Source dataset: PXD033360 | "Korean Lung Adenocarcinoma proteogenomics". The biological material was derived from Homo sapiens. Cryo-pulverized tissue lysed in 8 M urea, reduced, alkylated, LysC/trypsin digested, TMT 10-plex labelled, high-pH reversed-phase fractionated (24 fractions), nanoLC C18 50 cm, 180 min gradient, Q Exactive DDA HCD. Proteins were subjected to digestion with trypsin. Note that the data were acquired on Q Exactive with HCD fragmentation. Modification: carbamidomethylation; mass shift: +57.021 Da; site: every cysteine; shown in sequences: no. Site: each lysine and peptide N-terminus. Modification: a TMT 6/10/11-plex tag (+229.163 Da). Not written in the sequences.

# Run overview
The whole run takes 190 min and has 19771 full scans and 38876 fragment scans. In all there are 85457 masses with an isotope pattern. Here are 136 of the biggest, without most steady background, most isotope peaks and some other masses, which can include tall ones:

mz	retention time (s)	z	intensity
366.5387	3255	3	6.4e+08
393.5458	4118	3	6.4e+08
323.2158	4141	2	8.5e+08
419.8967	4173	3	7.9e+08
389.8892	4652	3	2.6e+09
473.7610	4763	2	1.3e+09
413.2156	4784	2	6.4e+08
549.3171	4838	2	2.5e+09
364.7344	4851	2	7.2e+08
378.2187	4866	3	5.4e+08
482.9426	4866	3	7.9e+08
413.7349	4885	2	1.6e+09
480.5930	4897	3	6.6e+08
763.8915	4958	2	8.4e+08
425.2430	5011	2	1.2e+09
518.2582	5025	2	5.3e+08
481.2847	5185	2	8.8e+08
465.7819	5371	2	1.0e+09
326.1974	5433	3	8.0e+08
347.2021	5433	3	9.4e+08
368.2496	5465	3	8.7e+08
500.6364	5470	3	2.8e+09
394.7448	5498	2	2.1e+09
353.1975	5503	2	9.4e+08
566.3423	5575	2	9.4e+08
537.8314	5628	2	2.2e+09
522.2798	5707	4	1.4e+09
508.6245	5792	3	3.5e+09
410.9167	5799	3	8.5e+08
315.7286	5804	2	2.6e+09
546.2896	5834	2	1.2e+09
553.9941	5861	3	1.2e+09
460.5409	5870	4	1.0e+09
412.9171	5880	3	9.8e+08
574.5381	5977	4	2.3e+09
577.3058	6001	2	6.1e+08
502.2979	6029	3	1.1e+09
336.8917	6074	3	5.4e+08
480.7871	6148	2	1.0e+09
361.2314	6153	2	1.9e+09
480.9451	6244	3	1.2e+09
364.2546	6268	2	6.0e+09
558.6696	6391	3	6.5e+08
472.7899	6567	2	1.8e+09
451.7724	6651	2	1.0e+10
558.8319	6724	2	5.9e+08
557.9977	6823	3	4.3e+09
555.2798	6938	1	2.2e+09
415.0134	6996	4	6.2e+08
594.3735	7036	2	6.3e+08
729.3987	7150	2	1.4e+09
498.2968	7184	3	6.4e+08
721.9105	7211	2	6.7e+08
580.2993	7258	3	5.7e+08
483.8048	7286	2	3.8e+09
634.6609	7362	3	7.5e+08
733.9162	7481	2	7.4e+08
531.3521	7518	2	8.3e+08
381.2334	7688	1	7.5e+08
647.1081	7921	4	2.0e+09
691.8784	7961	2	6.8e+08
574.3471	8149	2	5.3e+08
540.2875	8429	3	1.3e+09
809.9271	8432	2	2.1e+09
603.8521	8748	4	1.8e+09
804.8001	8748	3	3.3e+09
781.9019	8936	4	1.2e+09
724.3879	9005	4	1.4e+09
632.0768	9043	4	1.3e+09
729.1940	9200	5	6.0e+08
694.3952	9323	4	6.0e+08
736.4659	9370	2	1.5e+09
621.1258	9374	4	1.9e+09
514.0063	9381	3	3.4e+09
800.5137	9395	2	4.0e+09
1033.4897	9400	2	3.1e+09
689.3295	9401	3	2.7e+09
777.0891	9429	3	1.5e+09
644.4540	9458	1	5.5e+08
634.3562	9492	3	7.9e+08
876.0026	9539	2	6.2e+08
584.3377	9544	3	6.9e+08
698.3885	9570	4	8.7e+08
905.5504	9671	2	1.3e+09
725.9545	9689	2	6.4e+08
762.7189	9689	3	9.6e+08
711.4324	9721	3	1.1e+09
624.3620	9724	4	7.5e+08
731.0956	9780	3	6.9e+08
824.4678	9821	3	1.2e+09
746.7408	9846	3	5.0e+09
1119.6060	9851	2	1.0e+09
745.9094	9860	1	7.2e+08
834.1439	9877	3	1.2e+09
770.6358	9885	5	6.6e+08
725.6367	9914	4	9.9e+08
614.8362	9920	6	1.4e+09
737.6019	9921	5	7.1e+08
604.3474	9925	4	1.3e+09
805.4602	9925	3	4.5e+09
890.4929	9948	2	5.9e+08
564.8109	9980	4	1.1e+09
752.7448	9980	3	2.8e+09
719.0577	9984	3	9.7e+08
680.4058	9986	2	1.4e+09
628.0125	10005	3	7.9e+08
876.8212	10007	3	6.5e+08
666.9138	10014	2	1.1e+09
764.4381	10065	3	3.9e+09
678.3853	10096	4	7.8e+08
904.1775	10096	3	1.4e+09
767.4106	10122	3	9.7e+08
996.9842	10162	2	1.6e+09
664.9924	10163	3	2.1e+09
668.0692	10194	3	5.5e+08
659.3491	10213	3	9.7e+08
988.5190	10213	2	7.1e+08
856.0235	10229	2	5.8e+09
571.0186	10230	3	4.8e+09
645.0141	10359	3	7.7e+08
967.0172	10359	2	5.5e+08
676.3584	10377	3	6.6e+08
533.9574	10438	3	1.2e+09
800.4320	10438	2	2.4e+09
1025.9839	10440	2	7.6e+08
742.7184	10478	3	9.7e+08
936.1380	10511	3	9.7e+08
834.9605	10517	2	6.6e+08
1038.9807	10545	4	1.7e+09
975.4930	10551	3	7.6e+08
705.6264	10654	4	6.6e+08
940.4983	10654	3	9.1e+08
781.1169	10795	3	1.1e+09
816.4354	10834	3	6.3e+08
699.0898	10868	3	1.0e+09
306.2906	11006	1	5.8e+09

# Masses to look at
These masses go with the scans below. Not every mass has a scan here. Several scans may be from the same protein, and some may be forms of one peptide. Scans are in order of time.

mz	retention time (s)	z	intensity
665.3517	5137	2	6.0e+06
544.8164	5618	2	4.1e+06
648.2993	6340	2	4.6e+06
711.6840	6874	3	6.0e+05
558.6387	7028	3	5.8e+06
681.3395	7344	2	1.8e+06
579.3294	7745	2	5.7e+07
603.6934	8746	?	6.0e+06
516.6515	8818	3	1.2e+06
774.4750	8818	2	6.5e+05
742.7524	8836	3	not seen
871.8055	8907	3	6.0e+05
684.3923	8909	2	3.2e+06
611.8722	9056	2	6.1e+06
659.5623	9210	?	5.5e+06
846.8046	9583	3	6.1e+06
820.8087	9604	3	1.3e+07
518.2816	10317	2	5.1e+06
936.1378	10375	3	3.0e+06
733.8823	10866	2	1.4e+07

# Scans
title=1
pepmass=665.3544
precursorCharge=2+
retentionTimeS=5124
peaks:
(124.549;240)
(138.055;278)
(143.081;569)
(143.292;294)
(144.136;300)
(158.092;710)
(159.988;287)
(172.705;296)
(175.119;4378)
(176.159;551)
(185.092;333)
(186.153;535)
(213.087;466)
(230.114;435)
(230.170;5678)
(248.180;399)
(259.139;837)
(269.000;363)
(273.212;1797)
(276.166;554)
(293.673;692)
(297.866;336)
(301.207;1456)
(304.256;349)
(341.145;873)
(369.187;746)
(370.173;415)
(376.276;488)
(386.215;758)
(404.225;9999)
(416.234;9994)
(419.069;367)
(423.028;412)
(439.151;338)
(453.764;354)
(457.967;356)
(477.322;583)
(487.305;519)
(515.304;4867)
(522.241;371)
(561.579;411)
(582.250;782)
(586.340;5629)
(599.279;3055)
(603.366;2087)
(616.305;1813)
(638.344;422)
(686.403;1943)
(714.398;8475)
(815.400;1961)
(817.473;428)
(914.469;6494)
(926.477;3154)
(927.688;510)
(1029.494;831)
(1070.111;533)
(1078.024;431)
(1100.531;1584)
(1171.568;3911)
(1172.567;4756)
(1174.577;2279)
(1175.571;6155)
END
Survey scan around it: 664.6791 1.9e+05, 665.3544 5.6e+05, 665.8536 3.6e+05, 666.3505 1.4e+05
Top hit: ADVAQPDQTR - 0.99
Matched peaks:
- y1, 175.119
- y2, 276.166
- y3, 404.225
- y5, 616.305
- y7, 815.400
- y8, 914.469
- y9, 1029.494
- b1, 301.207
- b2, 416.234
- b3, 515.304
- b4, 586.340
- b5, 714.398
- b7, 926.477
- y1-NH3, 158.092
- y2-NH3, 259.139
- y3-H2O, 386.215
- y5-NH3, 599.279
- a1, 273.212
- a3, 487.305
- a5, 686.403
- internal PD-CO, 185.092
- internal PD, 213.087
- internal QT, 230.114
- internal QPD, 341.145
- cleaved tag, 230.170

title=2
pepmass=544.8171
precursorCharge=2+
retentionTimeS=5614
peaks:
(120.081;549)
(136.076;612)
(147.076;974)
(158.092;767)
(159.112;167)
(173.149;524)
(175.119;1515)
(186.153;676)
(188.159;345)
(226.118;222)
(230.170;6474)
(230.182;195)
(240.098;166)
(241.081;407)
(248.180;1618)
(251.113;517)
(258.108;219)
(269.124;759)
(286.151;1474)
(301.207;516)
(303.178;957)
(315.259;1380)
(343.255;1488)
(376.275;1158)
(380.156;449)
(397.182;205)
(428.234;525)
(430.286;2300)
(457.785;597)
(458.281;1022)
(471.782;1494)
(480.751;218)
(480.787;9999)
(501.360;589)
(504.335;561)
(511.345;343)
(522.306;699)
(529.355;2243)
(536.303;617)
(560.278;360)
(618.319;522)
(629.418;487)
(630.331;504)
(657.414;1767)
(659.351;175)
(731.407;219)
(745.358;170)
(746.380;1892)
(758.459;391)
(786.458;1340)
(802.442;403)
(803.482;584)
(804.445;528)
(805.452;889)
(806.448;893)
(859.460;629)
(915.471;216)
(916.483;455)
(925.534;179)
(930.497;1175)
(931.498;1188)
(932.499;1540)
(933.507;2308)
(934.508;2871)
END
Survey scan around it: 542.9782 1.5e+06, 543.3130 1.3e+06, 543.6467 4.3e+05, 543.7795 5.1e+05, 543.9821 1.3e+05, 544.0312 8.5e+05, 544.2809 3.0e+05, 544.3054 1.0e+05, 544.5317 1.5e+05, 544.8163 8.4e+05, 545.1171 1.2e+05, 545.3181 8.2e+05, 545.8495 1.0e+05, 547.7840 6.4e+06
Top hit: ISVQERQ - 0.98
Matched peaks:
- y1, 147.076
- y2, 303.178
- y4, 560.278
- y5, 659.351
- y6, 746.380
- b1, 343.255
- b2, 430.286
- b3, 529.355
- b4, 657.414
- b5, 786.458
- b6(2+), 471.782
- y2-NH3, 286.151
- b3-H2O, 511.345
- b6-NH3, 925.534
- a1, 315.259
- a3, 501.360
- a4, 629.418
- a5, 758.459
- prec-NH3(2+), 536.303
- cleaved tag, 230.170

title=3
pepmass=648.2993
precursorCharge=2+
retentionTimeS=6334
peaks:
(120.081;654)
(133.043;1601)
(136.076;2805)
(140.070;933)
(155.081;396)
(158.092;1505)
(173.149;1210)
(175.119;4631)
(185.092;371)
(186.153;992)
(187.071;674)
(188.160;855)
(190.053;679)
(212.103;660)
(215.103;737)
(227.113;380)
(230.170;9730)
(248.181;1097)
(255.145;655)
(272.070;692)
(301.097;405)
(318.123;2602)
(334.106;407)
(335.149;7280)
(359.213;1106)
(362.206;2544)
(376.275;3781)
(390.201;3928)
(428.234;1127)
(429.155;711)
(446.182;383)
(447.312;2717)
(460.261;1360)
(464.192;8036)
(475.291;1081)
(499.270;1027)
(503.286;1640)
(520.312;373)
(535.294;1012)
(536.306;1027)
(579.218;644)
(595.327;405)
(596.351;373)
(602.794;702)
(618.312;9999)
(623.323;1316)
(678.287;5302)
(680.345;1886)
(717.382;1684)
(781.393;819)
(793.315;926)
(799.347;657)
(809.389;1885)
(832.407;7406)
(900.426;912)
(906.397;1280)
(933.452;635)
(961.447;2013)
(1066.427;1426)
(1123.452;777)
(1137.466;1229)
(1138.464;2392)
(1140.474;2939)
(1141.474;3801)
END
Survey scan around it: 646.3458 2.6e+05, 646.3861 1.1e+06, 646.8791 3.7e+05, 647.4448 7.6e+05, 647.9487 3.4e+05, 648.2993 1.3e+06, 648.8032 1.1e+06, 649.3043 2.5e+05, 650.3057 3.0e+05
Top hit: CIDVDECR - 0.50; or CLDVDECR - 0.50
The I/L forms fit the peaks equally well.
Matched peaks (best match):
- y1, 175.119
- y2, 335.149
- y3, 464.192
- y4, 579.218
- y5, 678.287
- y6, 793.315
- y7, 906.397
- b1, 390.201
- b2, 503.286
- b3, 618.312
- b4, 717.382
- b5, 832.407
- b6, 961.447
- y1-NH3, 158.092
- y2-NH3, 318.123
- y3-H2O, 446.182
- a1, 362.206
- a2, 475.291
- a6, 933.452
- internal DV, 215.103
- imm(C(cam)), 133.043
- cleaved tag, 230.170

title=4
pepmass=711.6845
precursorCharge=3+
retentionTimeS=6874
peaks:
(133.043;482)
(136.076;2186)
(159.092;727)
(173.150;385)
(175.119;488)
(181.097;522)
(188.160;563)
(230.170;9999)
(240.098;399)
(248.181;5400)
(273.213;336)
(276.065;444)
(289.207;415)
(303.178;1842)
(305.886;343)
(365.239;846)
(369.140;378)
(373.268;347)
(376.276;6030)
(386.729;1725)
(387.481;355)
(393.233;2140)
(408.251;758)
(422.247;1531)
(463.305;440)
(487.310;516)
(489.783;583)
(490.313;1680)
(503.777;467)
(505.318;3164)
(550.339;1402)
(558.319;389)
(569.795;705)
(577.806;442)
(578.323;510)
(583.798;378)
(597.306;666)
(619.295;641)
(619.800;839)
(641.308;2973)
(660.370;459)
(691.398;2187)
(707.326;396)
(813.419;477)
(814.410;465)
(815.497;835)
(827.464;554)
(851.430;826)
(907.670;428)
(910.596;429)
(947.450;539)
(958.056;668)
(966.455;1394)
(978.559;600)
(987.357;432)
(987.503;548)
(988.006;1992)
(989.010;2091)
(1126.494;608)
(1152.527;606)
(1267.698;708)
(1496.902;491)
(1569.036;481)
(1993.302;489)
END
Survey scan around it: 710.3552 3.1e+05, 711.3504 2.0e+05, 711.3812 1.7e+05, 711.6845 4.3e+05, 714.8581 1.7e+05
Top hit: RTSPTAYCDCWEK selected as M+1 - 0.99
Matched peaks:
- y1, 376.276
- y2, 505.318
- y3, 691.398
- y4, 851.430
- y5, 966.455
- y6, 1126.494
- b5(2+), 386.729
- b6(2+), 422.247
- b7(2+), 503.777
- b8(2+), 583.798
- b9(2+), 641.308
- y2-H2O, 487.310
- imm(C(cam)), 133.043
- imm(Y), 136.076
- imm(W), 159.092
- cleaved tag, 230.170

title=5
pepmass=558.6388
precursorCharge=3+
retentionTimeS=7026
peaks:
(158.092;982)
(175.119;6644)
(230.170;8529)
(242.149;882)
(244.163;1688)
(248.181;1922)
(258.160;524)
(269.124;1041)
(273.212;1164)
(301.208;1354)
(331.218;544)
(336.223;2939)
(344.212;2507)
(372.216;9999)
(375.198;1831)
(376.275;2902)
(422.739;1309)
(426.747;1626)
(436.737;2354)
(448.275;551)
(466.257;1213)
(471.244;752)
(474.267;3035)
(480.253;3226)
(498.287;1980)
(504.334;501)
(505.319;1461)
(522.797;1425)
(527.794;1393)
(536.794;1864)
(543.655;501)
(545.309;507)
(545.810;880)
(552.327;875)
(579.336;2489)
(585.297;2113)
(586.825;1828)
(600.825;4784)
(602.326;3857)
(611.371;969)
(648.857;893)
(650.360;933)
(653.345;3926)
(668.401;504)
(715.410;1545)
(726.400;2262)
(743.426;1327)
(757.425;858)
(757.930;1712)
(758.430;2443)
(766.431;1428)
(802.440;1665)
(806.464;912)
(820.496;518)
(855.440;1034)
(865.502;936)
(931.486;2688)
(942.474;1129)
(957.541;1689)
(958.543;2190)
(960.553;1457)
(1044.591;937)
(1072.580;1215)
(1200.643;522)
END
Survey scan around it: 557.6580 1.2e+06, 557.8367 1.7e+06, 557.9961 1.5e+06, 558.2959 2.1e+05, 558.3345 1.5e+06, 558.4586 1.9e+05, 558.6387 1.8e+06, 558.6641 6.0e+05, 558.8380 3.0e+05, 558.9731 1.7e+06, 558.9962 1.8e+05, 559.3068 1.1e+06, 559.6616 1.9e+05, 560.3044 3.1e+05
Top hit: RELDESLQVAER - 0.99
Matched peaks:
- y1, 175.119
- y3, 375.198
- y4, 474.267
- y5, 602.326
- y6, 715.410
- y7, 802.440
- y8, 931.486
- b2(2+), 258.160
- b4, 743.426
- b4(2+), 372.216
- b5(2+), 436.737
- b6(2+), 480.253
- b7, 1072.580
- b7(2+), 536.794
- b8, 1200.643
- b8(2+), 600.825
- b9(2+), 650.360
- y1-NH3, 158.092
- y5-NH3, 585.297
- b2-NH3, 498.287
- b3-NH3, 611.371
- b4-NH3, 726.400
- b5-NH3, 855.440
- b6-NH3, 942.474
- b6-H2O(2+), 471.244
- b7-H2O(2+), 527.794
- a7, 1044.591
- internal LQ, 242.149
- cleaved tag, 230.170
Probable second peptide in the scan: NPPDIVVQPGHIR [z=3] - y5 579.336, b4 653.345, b5 766.431, y7 806.464, b6 865.502

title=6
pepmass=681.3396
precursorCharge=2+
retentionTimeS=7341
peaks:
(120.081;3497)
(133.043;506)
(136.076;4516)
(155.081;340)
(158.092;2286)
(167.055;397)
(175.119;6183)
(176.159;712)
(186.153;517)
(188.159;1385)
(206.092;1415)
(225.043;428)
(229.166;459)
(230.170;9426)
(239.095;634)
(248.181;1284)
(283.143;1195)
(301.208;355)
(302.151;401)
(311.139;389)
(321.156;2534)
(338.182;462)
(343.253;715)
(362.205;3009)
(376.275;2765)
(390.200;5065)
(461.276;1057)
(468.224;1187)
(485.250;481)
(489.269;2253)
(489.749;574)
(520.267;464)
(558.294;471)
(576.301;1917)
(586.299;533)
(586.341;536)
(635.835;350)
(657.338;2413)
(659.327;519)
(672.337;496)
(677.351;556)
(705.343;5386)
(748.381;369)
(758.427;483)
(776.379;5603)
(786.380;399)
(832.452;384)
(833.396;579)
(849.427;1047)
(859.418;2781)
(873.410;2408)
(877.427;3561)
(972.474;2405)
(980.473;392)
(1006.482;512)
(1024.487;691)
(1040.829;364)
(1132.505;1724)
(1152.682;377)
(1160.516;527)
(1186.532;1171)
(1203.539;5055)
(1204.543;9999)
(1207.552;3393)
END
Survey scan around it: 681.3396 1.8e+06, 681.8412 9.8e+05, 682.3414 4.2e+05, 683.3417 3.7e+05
Top hit: CVSEATFYR - 0.99
Matched peaks:
- y1, 175.119
- y2, 338.182
- y3, 485.250
- y4, 586.299
- y5, 657.338
- y6, 786.380
- y7, 873.410
- y8, 972.474
- b1, 390.200
- b2, 489.269
- b3, 576.301
- b4, 705.343
- b5, 776.379
- b6, 877.427
- b7, 1024.487
- y1-NH3, 158.092
- y2-NH3, 321.156
- y3-NH3, 468.224
- b3-H2O, 558.294
- b6-H2O, 859.418
- b7-H2O, 1006.482
- a1, 362.205
- a2, 461.276
- a4, 677.351
- a5, 748.381
- prec-H2O(2+), 672.337
- internal FY-CO, 283.143
- internal FY, 311.139
- imm(F), 120.081
- imm(C(cam)), 133.043
- imm(Y), 136.076
- cleaved tag, 230.170

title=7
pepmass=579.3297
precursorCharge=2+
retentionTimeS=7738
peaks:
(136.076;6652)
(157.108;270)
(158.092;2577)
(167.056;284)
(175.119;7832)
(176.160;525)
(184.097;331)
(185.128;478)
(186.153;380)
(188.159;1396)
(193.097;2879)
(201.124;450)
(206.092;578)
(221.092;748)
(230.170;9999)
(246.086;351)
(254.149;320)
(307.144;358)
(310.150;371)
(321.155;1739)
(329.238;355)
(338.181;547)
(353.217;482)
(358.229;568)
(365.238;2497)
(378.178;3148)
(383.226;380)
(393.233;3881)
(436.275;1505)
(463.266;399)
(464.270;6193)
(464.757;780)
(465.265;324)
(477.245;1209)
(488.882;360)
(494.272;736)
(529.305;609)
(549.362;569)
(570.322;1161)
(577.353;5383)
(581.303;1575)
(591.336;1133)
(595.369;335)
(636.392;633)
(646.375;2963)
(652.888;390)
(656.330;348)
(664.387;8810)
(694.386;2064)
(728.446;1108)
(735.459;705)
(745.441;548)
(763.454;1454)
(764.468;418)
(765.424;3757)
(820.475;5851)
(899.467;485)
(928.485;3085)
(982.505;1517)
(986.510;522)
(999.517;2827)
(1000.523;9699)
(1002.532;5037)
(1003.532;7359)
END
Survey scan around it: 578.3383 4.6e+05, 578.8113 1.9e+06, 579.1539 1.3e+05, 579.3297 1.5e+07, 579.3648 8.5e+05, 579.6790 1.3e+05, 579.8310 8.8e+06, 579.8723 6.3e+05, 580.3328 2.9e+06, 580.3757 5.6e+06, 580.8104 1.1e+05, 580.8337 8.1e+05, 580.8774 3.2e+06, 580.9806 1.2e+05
Top hit: YALSVGYR - 0.99
Matched peaks:
- y1, 175.119
- y2, 338.181
- y4, 494.272
- y5, 581.303
- y6, 694.386
- y7, 765.424
- b1, 393.233
- b2, 464.270
- b3, 577.353
- b4, 664.387
- b5, 763.454
- b6, 820.475
- y1-H2O, 157.108
- y1-NH3, 158.092
- y2-NH3, 321.155
- y3-NH3, 378.178
- y4-NH3, 477.245
- b4-H2O, 646.375
- b5-H2O, 745.441
- a1, 365.238
- a2, 436.275
- a3, 549.362
- a4, 636.392
- a5, 735.459
- prec-H2O(2+), 570.322
- internal AL, 185.128
- internal GY-CO, 193.097
- internal LS, 201.124
- internal GY, 221.092
- imm(Y), 136.076
- cleaved tag, 230.170

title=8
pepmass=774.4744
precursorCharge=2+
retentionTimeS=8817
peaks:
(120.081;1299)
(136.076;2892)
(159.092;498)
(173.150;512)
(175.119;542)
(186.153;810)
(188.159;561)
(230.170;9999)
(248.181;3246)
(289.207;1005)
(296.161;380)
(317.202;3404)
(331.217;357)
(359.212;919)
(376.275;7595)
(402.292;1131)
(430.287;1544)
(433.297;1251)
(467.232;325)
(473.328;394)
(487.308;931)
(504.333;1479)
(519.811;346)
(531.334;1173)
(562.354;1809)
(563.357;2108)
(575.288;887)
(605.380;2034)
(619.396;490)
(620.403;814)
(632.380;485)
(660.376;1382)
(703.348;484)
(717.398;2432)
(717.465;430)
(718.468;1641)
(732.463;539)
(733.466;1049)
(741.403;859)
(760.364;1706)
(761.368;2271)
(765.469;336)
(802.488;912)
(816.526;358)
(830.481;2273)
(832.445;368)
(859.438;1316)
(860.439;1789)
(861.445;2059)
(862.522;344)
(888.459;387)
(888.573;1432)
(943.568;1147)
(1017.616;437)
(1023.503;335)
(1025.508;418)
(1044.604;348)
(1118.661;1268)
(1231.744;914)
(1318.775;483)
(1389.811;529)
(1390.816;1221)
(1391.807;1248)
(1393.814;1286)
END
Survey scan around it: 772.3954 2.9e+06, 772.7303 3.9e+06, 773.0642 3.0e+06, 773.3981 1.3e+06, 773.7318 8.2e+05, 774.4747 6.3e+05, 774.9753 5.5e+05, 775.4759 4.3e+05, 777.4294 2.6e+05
Top hit: SITEGLLTQK - 0.99
Matched peaks:
- y1, 376.275
- y2, 504.333
- y3, 605.380
- y4, 718.468
- y6, 888.573
- y7, 1017.616
- y8, 1118.661
- y9, 1231.744
- b1, 317.202
- b2, 430.287
- b3, 531.334
- b4, 660.376
- b5, 717.398
- b6, 830.481
- b7, 943.568
- b8, 1044.604
- y2-NH3, 487.308
- a1, 289.207
- a2, 402.292
- a4, 632.380
- a6, 802.488
- prec-H2O(2+), 765.469
- cleaved tag, 230.170

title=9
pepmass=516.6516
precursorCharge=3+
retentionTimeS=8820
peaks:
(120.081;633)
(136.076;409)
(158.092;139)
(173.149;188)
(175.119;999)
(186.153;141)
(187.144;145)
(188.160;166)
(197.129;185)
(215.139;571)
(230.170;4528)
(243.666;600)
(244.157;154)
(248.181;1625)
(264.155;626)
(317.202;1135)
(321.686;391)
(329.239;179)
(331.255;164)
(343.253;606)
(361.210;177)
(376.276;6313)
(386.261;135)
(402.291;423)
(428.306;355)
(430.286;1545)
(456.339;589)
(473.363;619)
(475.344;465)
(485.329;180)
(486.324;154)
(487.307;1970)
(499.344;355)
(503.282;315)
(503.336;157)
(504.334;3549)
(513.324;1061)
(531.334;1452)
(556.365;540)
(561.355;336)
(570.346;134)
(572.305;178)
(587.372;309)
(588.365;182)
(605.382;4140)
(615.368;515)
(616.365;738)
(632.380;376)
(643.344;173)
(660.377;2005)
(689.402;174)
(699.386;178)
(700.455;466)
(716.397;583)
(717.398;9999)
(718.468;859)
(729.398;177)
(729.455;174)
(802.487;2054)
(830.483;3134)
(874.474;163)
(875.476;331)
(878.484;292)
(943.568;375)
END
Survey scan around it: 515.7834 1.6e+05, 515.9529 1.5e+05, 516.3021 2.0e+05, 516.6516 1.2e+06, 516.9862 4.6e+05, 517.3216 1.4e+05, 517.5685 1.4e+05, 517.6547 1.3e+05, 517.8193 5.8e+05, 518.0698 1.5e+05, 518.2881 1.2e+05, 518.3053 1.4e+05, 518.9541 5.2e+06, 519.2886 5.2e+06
The same neutral mass as scan 8, in a different charge state and at about the same time. The peaks in common include scan 8's b4, b5, b6, b7, y1, y2, y3 and y4.
Top hit: SITEGLLTQK - 0.99
Matched peaks:
- y1, 376.276
- y2, 504.334
- y3, 605.382
- y4, 718.468
- b1, 317.202
- b2, 430.286
- b3, 531.334
- b4, 660.377
- b5, 717.398
- b6, 830.483
- b7, 943.568
- y2-H2O, 486.324
- y2-NH3, 487.307
- y2-NH3(2+), 244.157
- y3-H2O, 587.372
- y4-H2O, 700.455
- b3-H2O, 513.324
- b5-H2O, 699.386
- a2, 402.291
- a3, 503.336
- a4, 632.380
- a5, 689.402
- a6, 802.487
- internal IT-CO, 187.144
- internal IT-H2O, 197.129
- internal IT, 215.139
- cleaved tag, 230.170

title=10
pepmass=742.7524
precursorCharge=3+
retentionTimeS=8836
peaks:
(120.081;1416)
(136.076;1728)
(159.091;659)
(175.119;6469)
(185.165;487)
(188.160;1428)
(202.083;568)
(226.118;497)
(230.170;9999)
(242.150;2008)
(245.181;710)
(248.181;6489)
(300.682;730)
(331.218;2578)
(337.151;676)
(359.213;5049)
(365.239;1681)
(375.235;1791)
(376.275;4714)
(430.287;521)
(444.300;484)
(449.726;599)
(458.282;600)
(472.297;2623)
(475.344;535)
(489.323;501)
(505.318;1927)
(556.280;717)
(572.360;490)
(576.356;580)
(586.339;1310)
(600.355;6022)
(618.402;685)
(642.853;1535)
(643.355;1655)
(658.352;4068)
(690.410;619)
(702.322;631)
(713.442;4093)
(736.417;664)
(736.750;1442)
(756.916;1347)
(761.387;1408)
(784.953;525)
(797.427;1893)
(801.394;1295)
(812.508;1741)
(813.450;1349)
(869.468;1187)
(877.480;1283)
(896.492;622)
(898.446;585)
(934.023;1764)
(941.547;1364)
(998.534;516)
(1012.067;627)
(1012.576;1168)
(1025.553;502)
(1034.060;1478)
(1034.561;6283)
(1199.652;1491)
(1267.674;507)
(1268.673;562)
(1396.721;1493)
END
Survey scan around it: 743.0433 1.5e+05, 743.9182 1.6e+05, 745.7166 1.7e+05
Top hit: none found

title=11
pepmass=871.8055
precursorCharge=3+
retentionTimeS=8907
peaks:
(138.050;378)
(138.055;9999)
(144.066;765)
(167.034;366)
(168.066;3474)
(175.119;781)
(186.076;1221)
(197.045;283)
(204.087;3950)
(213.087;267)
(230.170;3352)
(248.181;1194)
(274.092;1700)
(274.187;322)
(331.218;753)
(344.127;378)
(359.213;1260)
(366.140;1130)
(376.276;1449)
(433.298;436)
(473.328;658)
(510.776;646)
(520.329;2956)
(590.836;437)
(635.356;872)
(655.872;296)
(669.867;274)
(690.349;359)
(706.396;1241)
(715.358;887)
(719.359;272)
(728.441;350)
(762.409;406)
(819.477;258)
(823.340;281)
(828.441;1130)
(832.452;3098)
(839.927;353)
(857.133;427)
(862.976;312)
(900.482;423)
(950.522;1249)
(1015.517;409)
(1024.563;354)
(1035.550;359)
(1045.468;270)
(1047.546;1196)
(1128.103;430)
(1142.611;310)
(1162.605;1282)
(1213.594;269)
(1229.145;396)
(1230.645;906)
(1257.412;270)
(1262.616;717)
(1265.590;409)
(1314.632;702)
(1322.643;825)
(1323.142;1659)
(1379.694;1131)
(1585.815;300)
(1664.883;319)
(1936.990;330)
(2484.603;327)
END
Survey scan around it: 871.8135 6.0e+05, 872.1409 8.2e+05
Top hit: EGQGNLPVRGTIPDMIADSGK - 0.99
Matched peaks:
- y1, 376.276
- y2, 433.298
- y3, 520.329
- y4, 635.356
- y5, 706.396
- y6, 819.477
- y7, 950.522
- y9, 1162.605
- y20(2+), 1128.103
- b1, 359.213
- b5, 715.358
- b6, 828.441
- b8, 1024.563
- b9(2+), 590.836
- b11(2+), 669.867
- b14(2+), 832.452
- b18(2+), 1047.546
- a1, 331.218
- internal PDM, 344.127
- cleaved tag, 230.170

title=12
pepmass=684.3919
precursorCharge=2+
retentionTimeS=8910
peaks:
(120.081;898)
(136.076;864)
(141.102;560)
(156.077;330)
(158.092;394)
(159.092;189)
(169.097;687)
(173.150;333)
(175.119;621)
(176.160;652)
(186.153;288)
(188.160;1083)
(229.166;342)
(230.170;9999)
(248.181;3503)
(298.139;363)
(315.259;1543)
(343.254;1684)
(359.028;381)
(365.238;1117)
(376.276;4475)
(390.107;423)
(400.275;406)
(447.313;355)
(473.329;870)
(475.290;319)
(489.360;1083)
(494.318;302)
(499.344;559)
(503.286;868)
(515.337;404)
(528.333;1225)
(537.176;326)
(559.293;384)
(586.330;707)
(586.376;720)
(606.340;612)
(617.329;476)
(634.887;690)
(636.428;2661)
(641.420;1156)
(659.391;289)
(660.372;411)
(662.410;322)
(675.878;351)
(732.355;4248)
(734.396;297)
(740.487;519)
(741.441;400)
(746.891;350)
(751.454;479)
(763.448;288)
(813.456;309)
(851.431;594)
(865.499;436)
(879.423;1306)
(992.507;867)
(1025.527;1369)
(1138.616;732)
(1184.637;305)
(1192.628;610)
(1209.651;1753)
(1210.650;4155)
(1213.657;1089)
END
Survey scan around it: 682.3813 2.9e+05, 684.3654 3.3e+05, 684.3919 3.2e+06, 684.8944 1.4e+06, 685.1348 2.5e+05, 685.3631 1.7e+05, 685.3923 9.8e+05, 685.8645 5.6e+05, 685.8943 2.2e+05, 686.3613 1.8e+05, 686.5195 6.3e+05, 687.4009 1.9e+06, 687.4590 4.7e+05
Top hit: LCNDFLK - 0.99
Matched peaks:
- y1, 376.276
- y2, 489.360
- y3, 636.428
- y4, 751.454
- y5, 865.499
- y6, 1025.527
- b1, 343.254
- b2, 503.286
- b3, 617.329
- b4, 732.355
- b5, 879.423
- b6, 992.507
- a1, 315.259
- a2, 475.290
- a5, 851.431
- prec-NH3(2+), 675.878
- internal CND, 390.107
- internal CNDF, 537.176
- imm(F), 120.081
- cleaved tag, 230.170

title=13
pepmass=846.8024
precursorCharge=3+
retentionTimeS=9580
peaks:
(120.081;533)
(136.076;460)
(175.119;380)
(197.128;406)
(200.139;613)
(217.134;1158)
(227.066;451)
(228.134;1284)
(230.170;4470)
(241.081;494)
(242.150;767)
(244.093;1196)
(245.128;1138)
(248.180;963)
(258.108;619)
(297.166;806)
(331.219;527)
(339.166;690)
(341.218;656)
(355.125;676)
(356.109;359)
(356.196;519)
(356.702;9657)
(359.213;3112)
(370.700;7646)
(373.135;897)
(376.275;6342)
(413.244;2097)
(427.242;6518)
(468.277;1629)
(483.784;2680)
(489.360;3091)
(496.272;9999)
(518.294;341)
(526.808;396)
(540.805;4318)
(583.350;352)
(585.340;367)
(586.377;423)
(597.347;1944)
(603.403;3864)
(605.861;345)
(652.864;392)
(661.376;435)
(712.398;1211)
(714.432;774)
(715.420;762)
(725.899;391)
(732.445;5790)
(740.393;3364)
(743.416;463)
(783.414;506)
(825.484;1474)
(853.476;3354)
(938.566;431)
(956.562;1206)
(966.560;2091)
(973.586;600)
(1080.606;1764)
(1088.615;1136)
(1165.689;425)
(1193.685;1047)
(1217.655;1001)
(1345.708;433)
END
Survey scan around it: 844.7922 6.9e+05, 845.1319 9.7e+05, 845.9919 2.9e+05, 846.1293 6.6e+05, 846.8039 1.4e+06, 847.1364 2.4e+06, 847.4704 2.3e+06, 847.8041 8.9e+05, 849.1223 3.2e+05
Top hit: EHPFILNLQEDQIENLK - 0.99
Matched peaks:
- y1, 376.275
- y2, 489.360
- y3, 603.403
- y4, 732.445
- y6, 973.586
- y7, 1088.615
- y8, 1217.655
- y9, 1345.708
- b1, 359.213
- b2, 496.272
- b3(2+), 297.166
- b4, 740.393
- b4(2+), 370.700
- b5, 853.476
- b5(2+), 427.242
- b6, 966.560
- b6(2+), 483.784
- b7, 1080.606
- b7(2+), 540.805
- b8, 1193.685
- b8(2+), 597.347
- b9(2+), 661.376
- b10(2+), 725.899
- b11(2+), 783.414
- y3-NH3, 586.377
- y4-H2O, 714.432
- y4-NH3, 715.420
- y6-NH3, 956.562
- b9-NH3(2+), 652.864
- a1, 331.219
- a2, 468.277
- a4, 712.398
- a5, 825.484
- a6, 938.566
- a8, 1165.689
- internal LN-CO, 200.139
- internal PF-CO, 217.134
- internal LN, 228.134
- internal LQ, 242.150
- internal DQ, 244.093
- internal PF, 245.128
- internal QE, 258.108
- internal ILN, 341.218
- internal QED-H2O, 355.125
- internal QED, 373.135
- internal PFILN, 585.340
- imm(F), 120.081
- cleaved tag, 230.170

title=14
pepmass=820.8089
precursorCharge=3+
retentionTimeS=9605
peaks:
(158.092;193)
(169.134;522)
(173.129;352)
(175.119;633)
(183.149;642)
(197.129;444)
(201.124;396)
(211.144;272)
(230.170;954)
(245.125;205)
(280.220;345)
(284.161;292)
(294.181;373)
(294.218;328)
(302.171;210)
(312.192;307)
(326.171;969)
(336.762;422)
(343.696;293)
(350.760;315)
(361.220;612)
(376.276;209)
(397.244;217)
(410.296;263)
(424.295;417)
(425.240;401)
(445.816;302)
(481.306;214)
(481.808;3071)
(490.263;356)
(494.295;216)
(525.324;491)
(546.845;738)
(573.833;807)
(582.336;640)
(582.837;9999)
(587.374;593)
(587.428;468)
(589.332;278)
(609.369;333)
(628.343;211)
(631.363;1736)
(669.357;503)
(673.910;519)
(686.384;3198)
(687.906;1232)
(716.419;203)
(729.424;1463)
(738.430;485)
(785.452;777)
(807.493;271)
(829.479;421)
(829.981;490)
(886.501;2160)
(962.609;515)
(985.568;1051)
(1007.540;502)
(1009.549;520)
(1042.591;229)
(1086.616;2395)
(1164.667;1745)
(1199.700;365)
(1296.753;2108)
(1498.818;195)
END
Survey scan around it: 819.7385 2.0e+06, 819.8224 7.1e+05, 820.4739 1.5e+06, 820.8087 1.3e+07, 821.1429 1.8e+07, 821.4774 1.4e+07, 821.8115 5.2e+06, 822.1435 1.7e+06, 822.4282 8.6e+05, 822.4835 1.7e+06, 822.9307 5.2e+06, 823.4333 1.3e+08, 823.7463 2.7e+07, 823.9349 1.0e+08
Top hit: KLFDSDPITVTVPVEVSR - 0.99
Matched peaks:
- y1, 175.119
- y3, 361.220
- y4, 490.263
- y5, 589.332
- y6, 686.384
- y6(2+), 343.696
- y7, 785.452
- y8, 886.501
- y9, 985.568
- y10, 1086.616
- y11, 1199.700
- y12, 1296.753
- y14, 1498.818
- b1, 587.428
- b1(2+), 294.218
- b2(2+), 350.760
- b3(2+), 424.295
- b4, 962.609
- b4(2+), 481.808
- b5(2+), 525.324
- b6, 1164.667
- b6(2+), 582.837
- b7(2+), 631.363
- b8(2+), 687.906
- b9(2+), 738.430
- y1-NH3, 158.092
- y2-NH3, 245.125
- y6-NH3, 669.357
- b6-H2O(2+), 573.833
- b9-H2O(2+), 729.424
- b11-H2O(2+), 829.479
- b11-NH3(2+), 829.981
- internal VP-CO, 169.134
- internal TV-CO, 173.129
- internal PI-CO, 183.149
- internal VP, 197.129
- internal TV, 201.124
- internal PI, 211.144
- internal TVT-H2O, 284.161
- internal PIT-H2O, 294.181
- internal TVT, 302.171
- internal PIT, 312.192
- internal DPI, 326.171
- internal VTVP, 397.244
- internal VPVE, 425.240
- cleaved tag, 230.170

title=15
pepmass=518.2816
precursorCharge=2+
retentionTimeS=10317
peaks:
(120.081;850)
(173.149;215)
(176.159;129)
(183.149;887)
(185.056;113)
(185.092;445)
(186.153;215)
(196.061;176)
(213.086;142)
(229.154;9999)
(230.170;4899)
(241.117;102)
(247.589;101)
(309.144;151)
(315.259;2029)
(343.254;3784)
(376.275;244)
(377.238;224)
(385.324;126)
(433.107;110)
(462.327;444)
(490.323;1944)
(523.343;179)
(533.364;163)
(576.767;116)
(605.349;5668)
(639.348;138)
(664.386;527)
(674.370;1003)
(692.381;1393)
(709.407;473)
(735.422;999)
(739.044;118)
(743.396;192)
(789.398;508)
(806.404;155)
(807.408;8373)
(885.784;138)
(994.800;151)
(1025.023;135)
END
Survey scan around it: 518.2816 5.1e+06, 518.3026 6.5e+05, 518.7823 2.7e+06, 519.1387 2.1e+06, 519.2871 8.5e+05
Top hit: LFDSDPI - 0.95
Matched peaks:
- y2, 229.154
- b1, 343.254
- b2, 490.323
- b3, 605.349
- b4, 692.381
- b5, 807.408
- b4-H2O, 674.370
- b5-H2O, 789.398
- a1, 315.259
- a2, 462.327
- a4, 664.386
- internal DP-CO, 185.092
- internal DP, 213.086
- imm(F), 120.081
- cleaved tag, 230.170

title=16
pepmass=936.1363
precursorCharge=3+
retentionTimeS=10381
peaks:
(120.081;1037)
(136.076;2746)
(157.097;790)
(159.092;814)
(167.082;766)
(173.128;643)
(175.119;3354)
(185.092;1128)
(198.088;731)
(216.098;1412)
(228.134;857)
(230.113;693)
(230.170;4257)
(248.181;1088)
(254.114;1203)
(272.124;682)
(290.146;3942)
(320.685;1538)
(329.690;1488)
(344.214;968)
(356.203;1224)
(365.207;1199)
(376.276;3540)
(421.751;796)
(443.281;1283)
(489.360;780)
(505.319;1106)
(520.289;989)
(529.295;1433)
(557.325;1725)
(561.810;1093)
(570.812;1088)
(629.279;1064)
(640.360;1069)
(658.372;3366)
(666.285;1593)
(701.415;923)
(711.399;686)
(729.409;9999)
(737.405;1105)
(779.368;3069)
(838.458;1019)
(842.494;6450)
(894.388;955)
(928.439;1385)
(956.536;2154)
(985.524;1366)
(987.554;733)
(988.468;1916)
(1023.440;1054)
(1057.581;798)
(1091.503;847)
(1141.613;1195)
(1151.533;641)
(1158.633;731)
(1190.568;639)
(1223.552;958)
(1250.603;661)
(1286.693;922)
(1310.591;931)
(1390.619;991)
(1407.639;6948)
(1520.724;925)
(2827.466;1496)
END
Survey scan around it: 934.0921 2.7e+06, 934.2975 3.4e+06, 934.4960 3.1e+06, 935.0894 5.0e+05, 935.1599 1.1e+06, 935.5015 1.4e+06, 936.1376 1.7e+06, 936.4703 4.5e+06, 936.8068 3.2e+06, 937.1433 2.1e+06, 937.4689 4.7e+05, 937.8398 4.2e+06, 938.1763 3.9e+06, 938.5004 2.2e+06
Top hit: NVNTALNTTQIPSSIEDIFNDDR - 0.99
Matched peaks:
- y1, 175.119
- y2, 290.146
- y5, 666.285
- y6, 779.368
- y7, 894.388
- y8, 1023.440
- y10, 1223.552
- y11, 1310.591
- y12, 1407.639
- y13, 1520.724
- b1, 344.214
- b2, 443.281
- b3, 557.325
- b4, 658.372
- b5, 729.409
- b6, 842.494
- b7, 956.536
- b8, 1057.581
- b9, 1158.633
- b10, 1286.693
- y12-NH3, 1390.619
- b4-H2O, 640.360
- b5-H2O, 711.399
- b9-NH3, 1141.613
- a5, 701.415
- internal PS-CO, 157.097
- internal PS-H2O, 167.082
- internal PS, 185.092
- internal NT-H2O, 198.088
- internal NT, 216.098
- internal LN, 228.134
- internal TQ, 230.113
- internal PSS-H2O, 254.114
- internal PSS, 272.124
- internal PSSIED, 629.279
- imm(F), 120.081
- cleaved tag, 230.170

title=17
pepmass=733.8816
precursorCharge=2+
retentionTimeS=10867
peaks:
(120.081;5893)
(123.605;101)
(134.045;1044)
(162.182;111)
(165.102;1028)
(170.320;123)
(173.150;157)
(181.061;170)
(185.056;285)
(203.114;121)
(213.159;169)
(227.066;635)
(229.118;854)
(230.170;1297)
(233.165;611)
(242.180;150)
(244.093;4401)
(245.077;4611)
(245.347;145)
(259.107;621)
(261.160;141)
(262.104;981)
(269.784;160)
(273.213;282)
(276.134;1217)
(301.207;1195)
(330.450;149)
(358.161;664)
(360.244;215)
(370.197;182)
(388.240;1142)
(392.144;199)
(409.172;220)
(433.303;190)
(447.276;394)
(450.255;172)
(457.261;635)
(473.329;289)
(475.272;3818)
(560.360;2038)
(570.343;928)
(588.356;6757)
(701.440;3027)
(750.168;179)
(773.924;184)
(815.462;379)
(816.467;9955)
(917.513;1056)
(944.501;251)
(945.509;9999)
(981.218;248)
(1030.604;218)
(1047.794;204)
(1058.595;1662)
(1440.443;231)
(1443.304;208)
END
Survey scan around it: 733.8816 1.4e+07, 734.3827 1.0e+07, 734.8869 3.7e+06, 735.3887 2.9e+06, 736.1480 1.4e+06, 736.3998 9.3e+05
Top hit: ASSIIDELFQD - 0.99
Matched peaks:
- y1, 134.045
- y2, 262.104
- y3, 409.172
- b1, 301.207
- b2, 388.240
- b3, 475.272
- b4, 588.356
- b5, 701.440
- b6, 816.467
- b7, 945.509
- b8, 1058.595
- y2-H2O, 244.093
- y2-NH3, 245.077
- y3-NH3, 392.144
- b3-H2O, 457.261
- b4-H2O, 570.343
- a1, 273.213
- a2, 360.244
- a3, 447.276
- a4, 560.360
- a7, 917.513
- a8, 1030.604
- internal ID, 229.118
- internal LF-CO, 233.165
- internal LF, 261.160
- internal FQ, 276.134
- internal IDE, 358.161
- imm(F), 120.081
- cleaved tag, 230.170

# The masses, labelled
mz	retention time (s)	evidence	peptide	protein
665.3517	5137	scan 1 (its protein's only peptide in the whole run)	ADVAQPDQTR	FBL (rests on one peptide)
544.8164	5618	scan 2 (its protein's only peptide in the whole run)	ISVQERQ	CD40 (rests on one peptide)
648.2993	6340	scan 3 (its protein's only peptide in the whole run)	CIDVDECR (I or L uncertain)	LTBP4 (rests on one peptide)
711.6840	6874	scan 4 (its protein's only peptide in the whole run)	RTSPTAYCDCWEK selected as M+1	UBR5 (rests on one peptide)
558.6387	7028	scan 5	RELDESLQVAER	CLU
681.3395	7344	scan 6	CVSEATFYR	KIAA0513
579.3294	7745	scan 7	YALSVGYR	AKR1A1
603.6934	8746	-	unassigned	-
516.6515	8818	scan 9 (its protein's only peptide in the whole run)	SITEGLLTQK	ABITRAM (rests on one peptide)
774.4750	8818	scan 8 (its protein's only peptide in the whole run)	SITEGLLTQK	ABITRAM (rests on one peptide)
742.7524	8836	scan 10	unassigned	-
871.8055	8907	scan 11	EGQGNLPVRGTIPDMIADSGK	NAE1
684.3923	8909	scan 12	LCNDFLK	KIAA0513
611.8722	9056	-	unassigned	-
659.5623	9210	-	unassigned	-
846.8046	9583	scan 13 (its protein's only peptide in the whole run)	EHPFILNLQEDQIENLK	DDX59 (rests on one peptide)
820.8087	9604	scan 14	KLFDSDPITVTVPVEVSR	CLU
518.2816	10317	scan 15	LFDSDPI	CLU
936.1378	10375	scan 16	NVNTALNTTQIPSSIEDIFNDDR	NAE1
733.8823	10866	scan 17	ASSIIDELFQD	CLU

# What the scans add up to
- Scans 5, 14, 15 and 17: 4 peptides of Clusterin (CLU, P10909). These scans cover residues 183-193, 325-336 and 408-425 of its 449 residues.
- Scans 6 and 12: 2 peptides of Uncharacterized protein KIAA0513 (KIAA0513, O60268). These scans cover residues 149-157 and 379-385 of its 411 residues.
- Scans 11 and 16: 2 peptides of NEDD8-activating enzyme E1 regulatory subunit (NAE1, Q13564). These scans cover residues 271-293 and 318-338 of its 534 residues.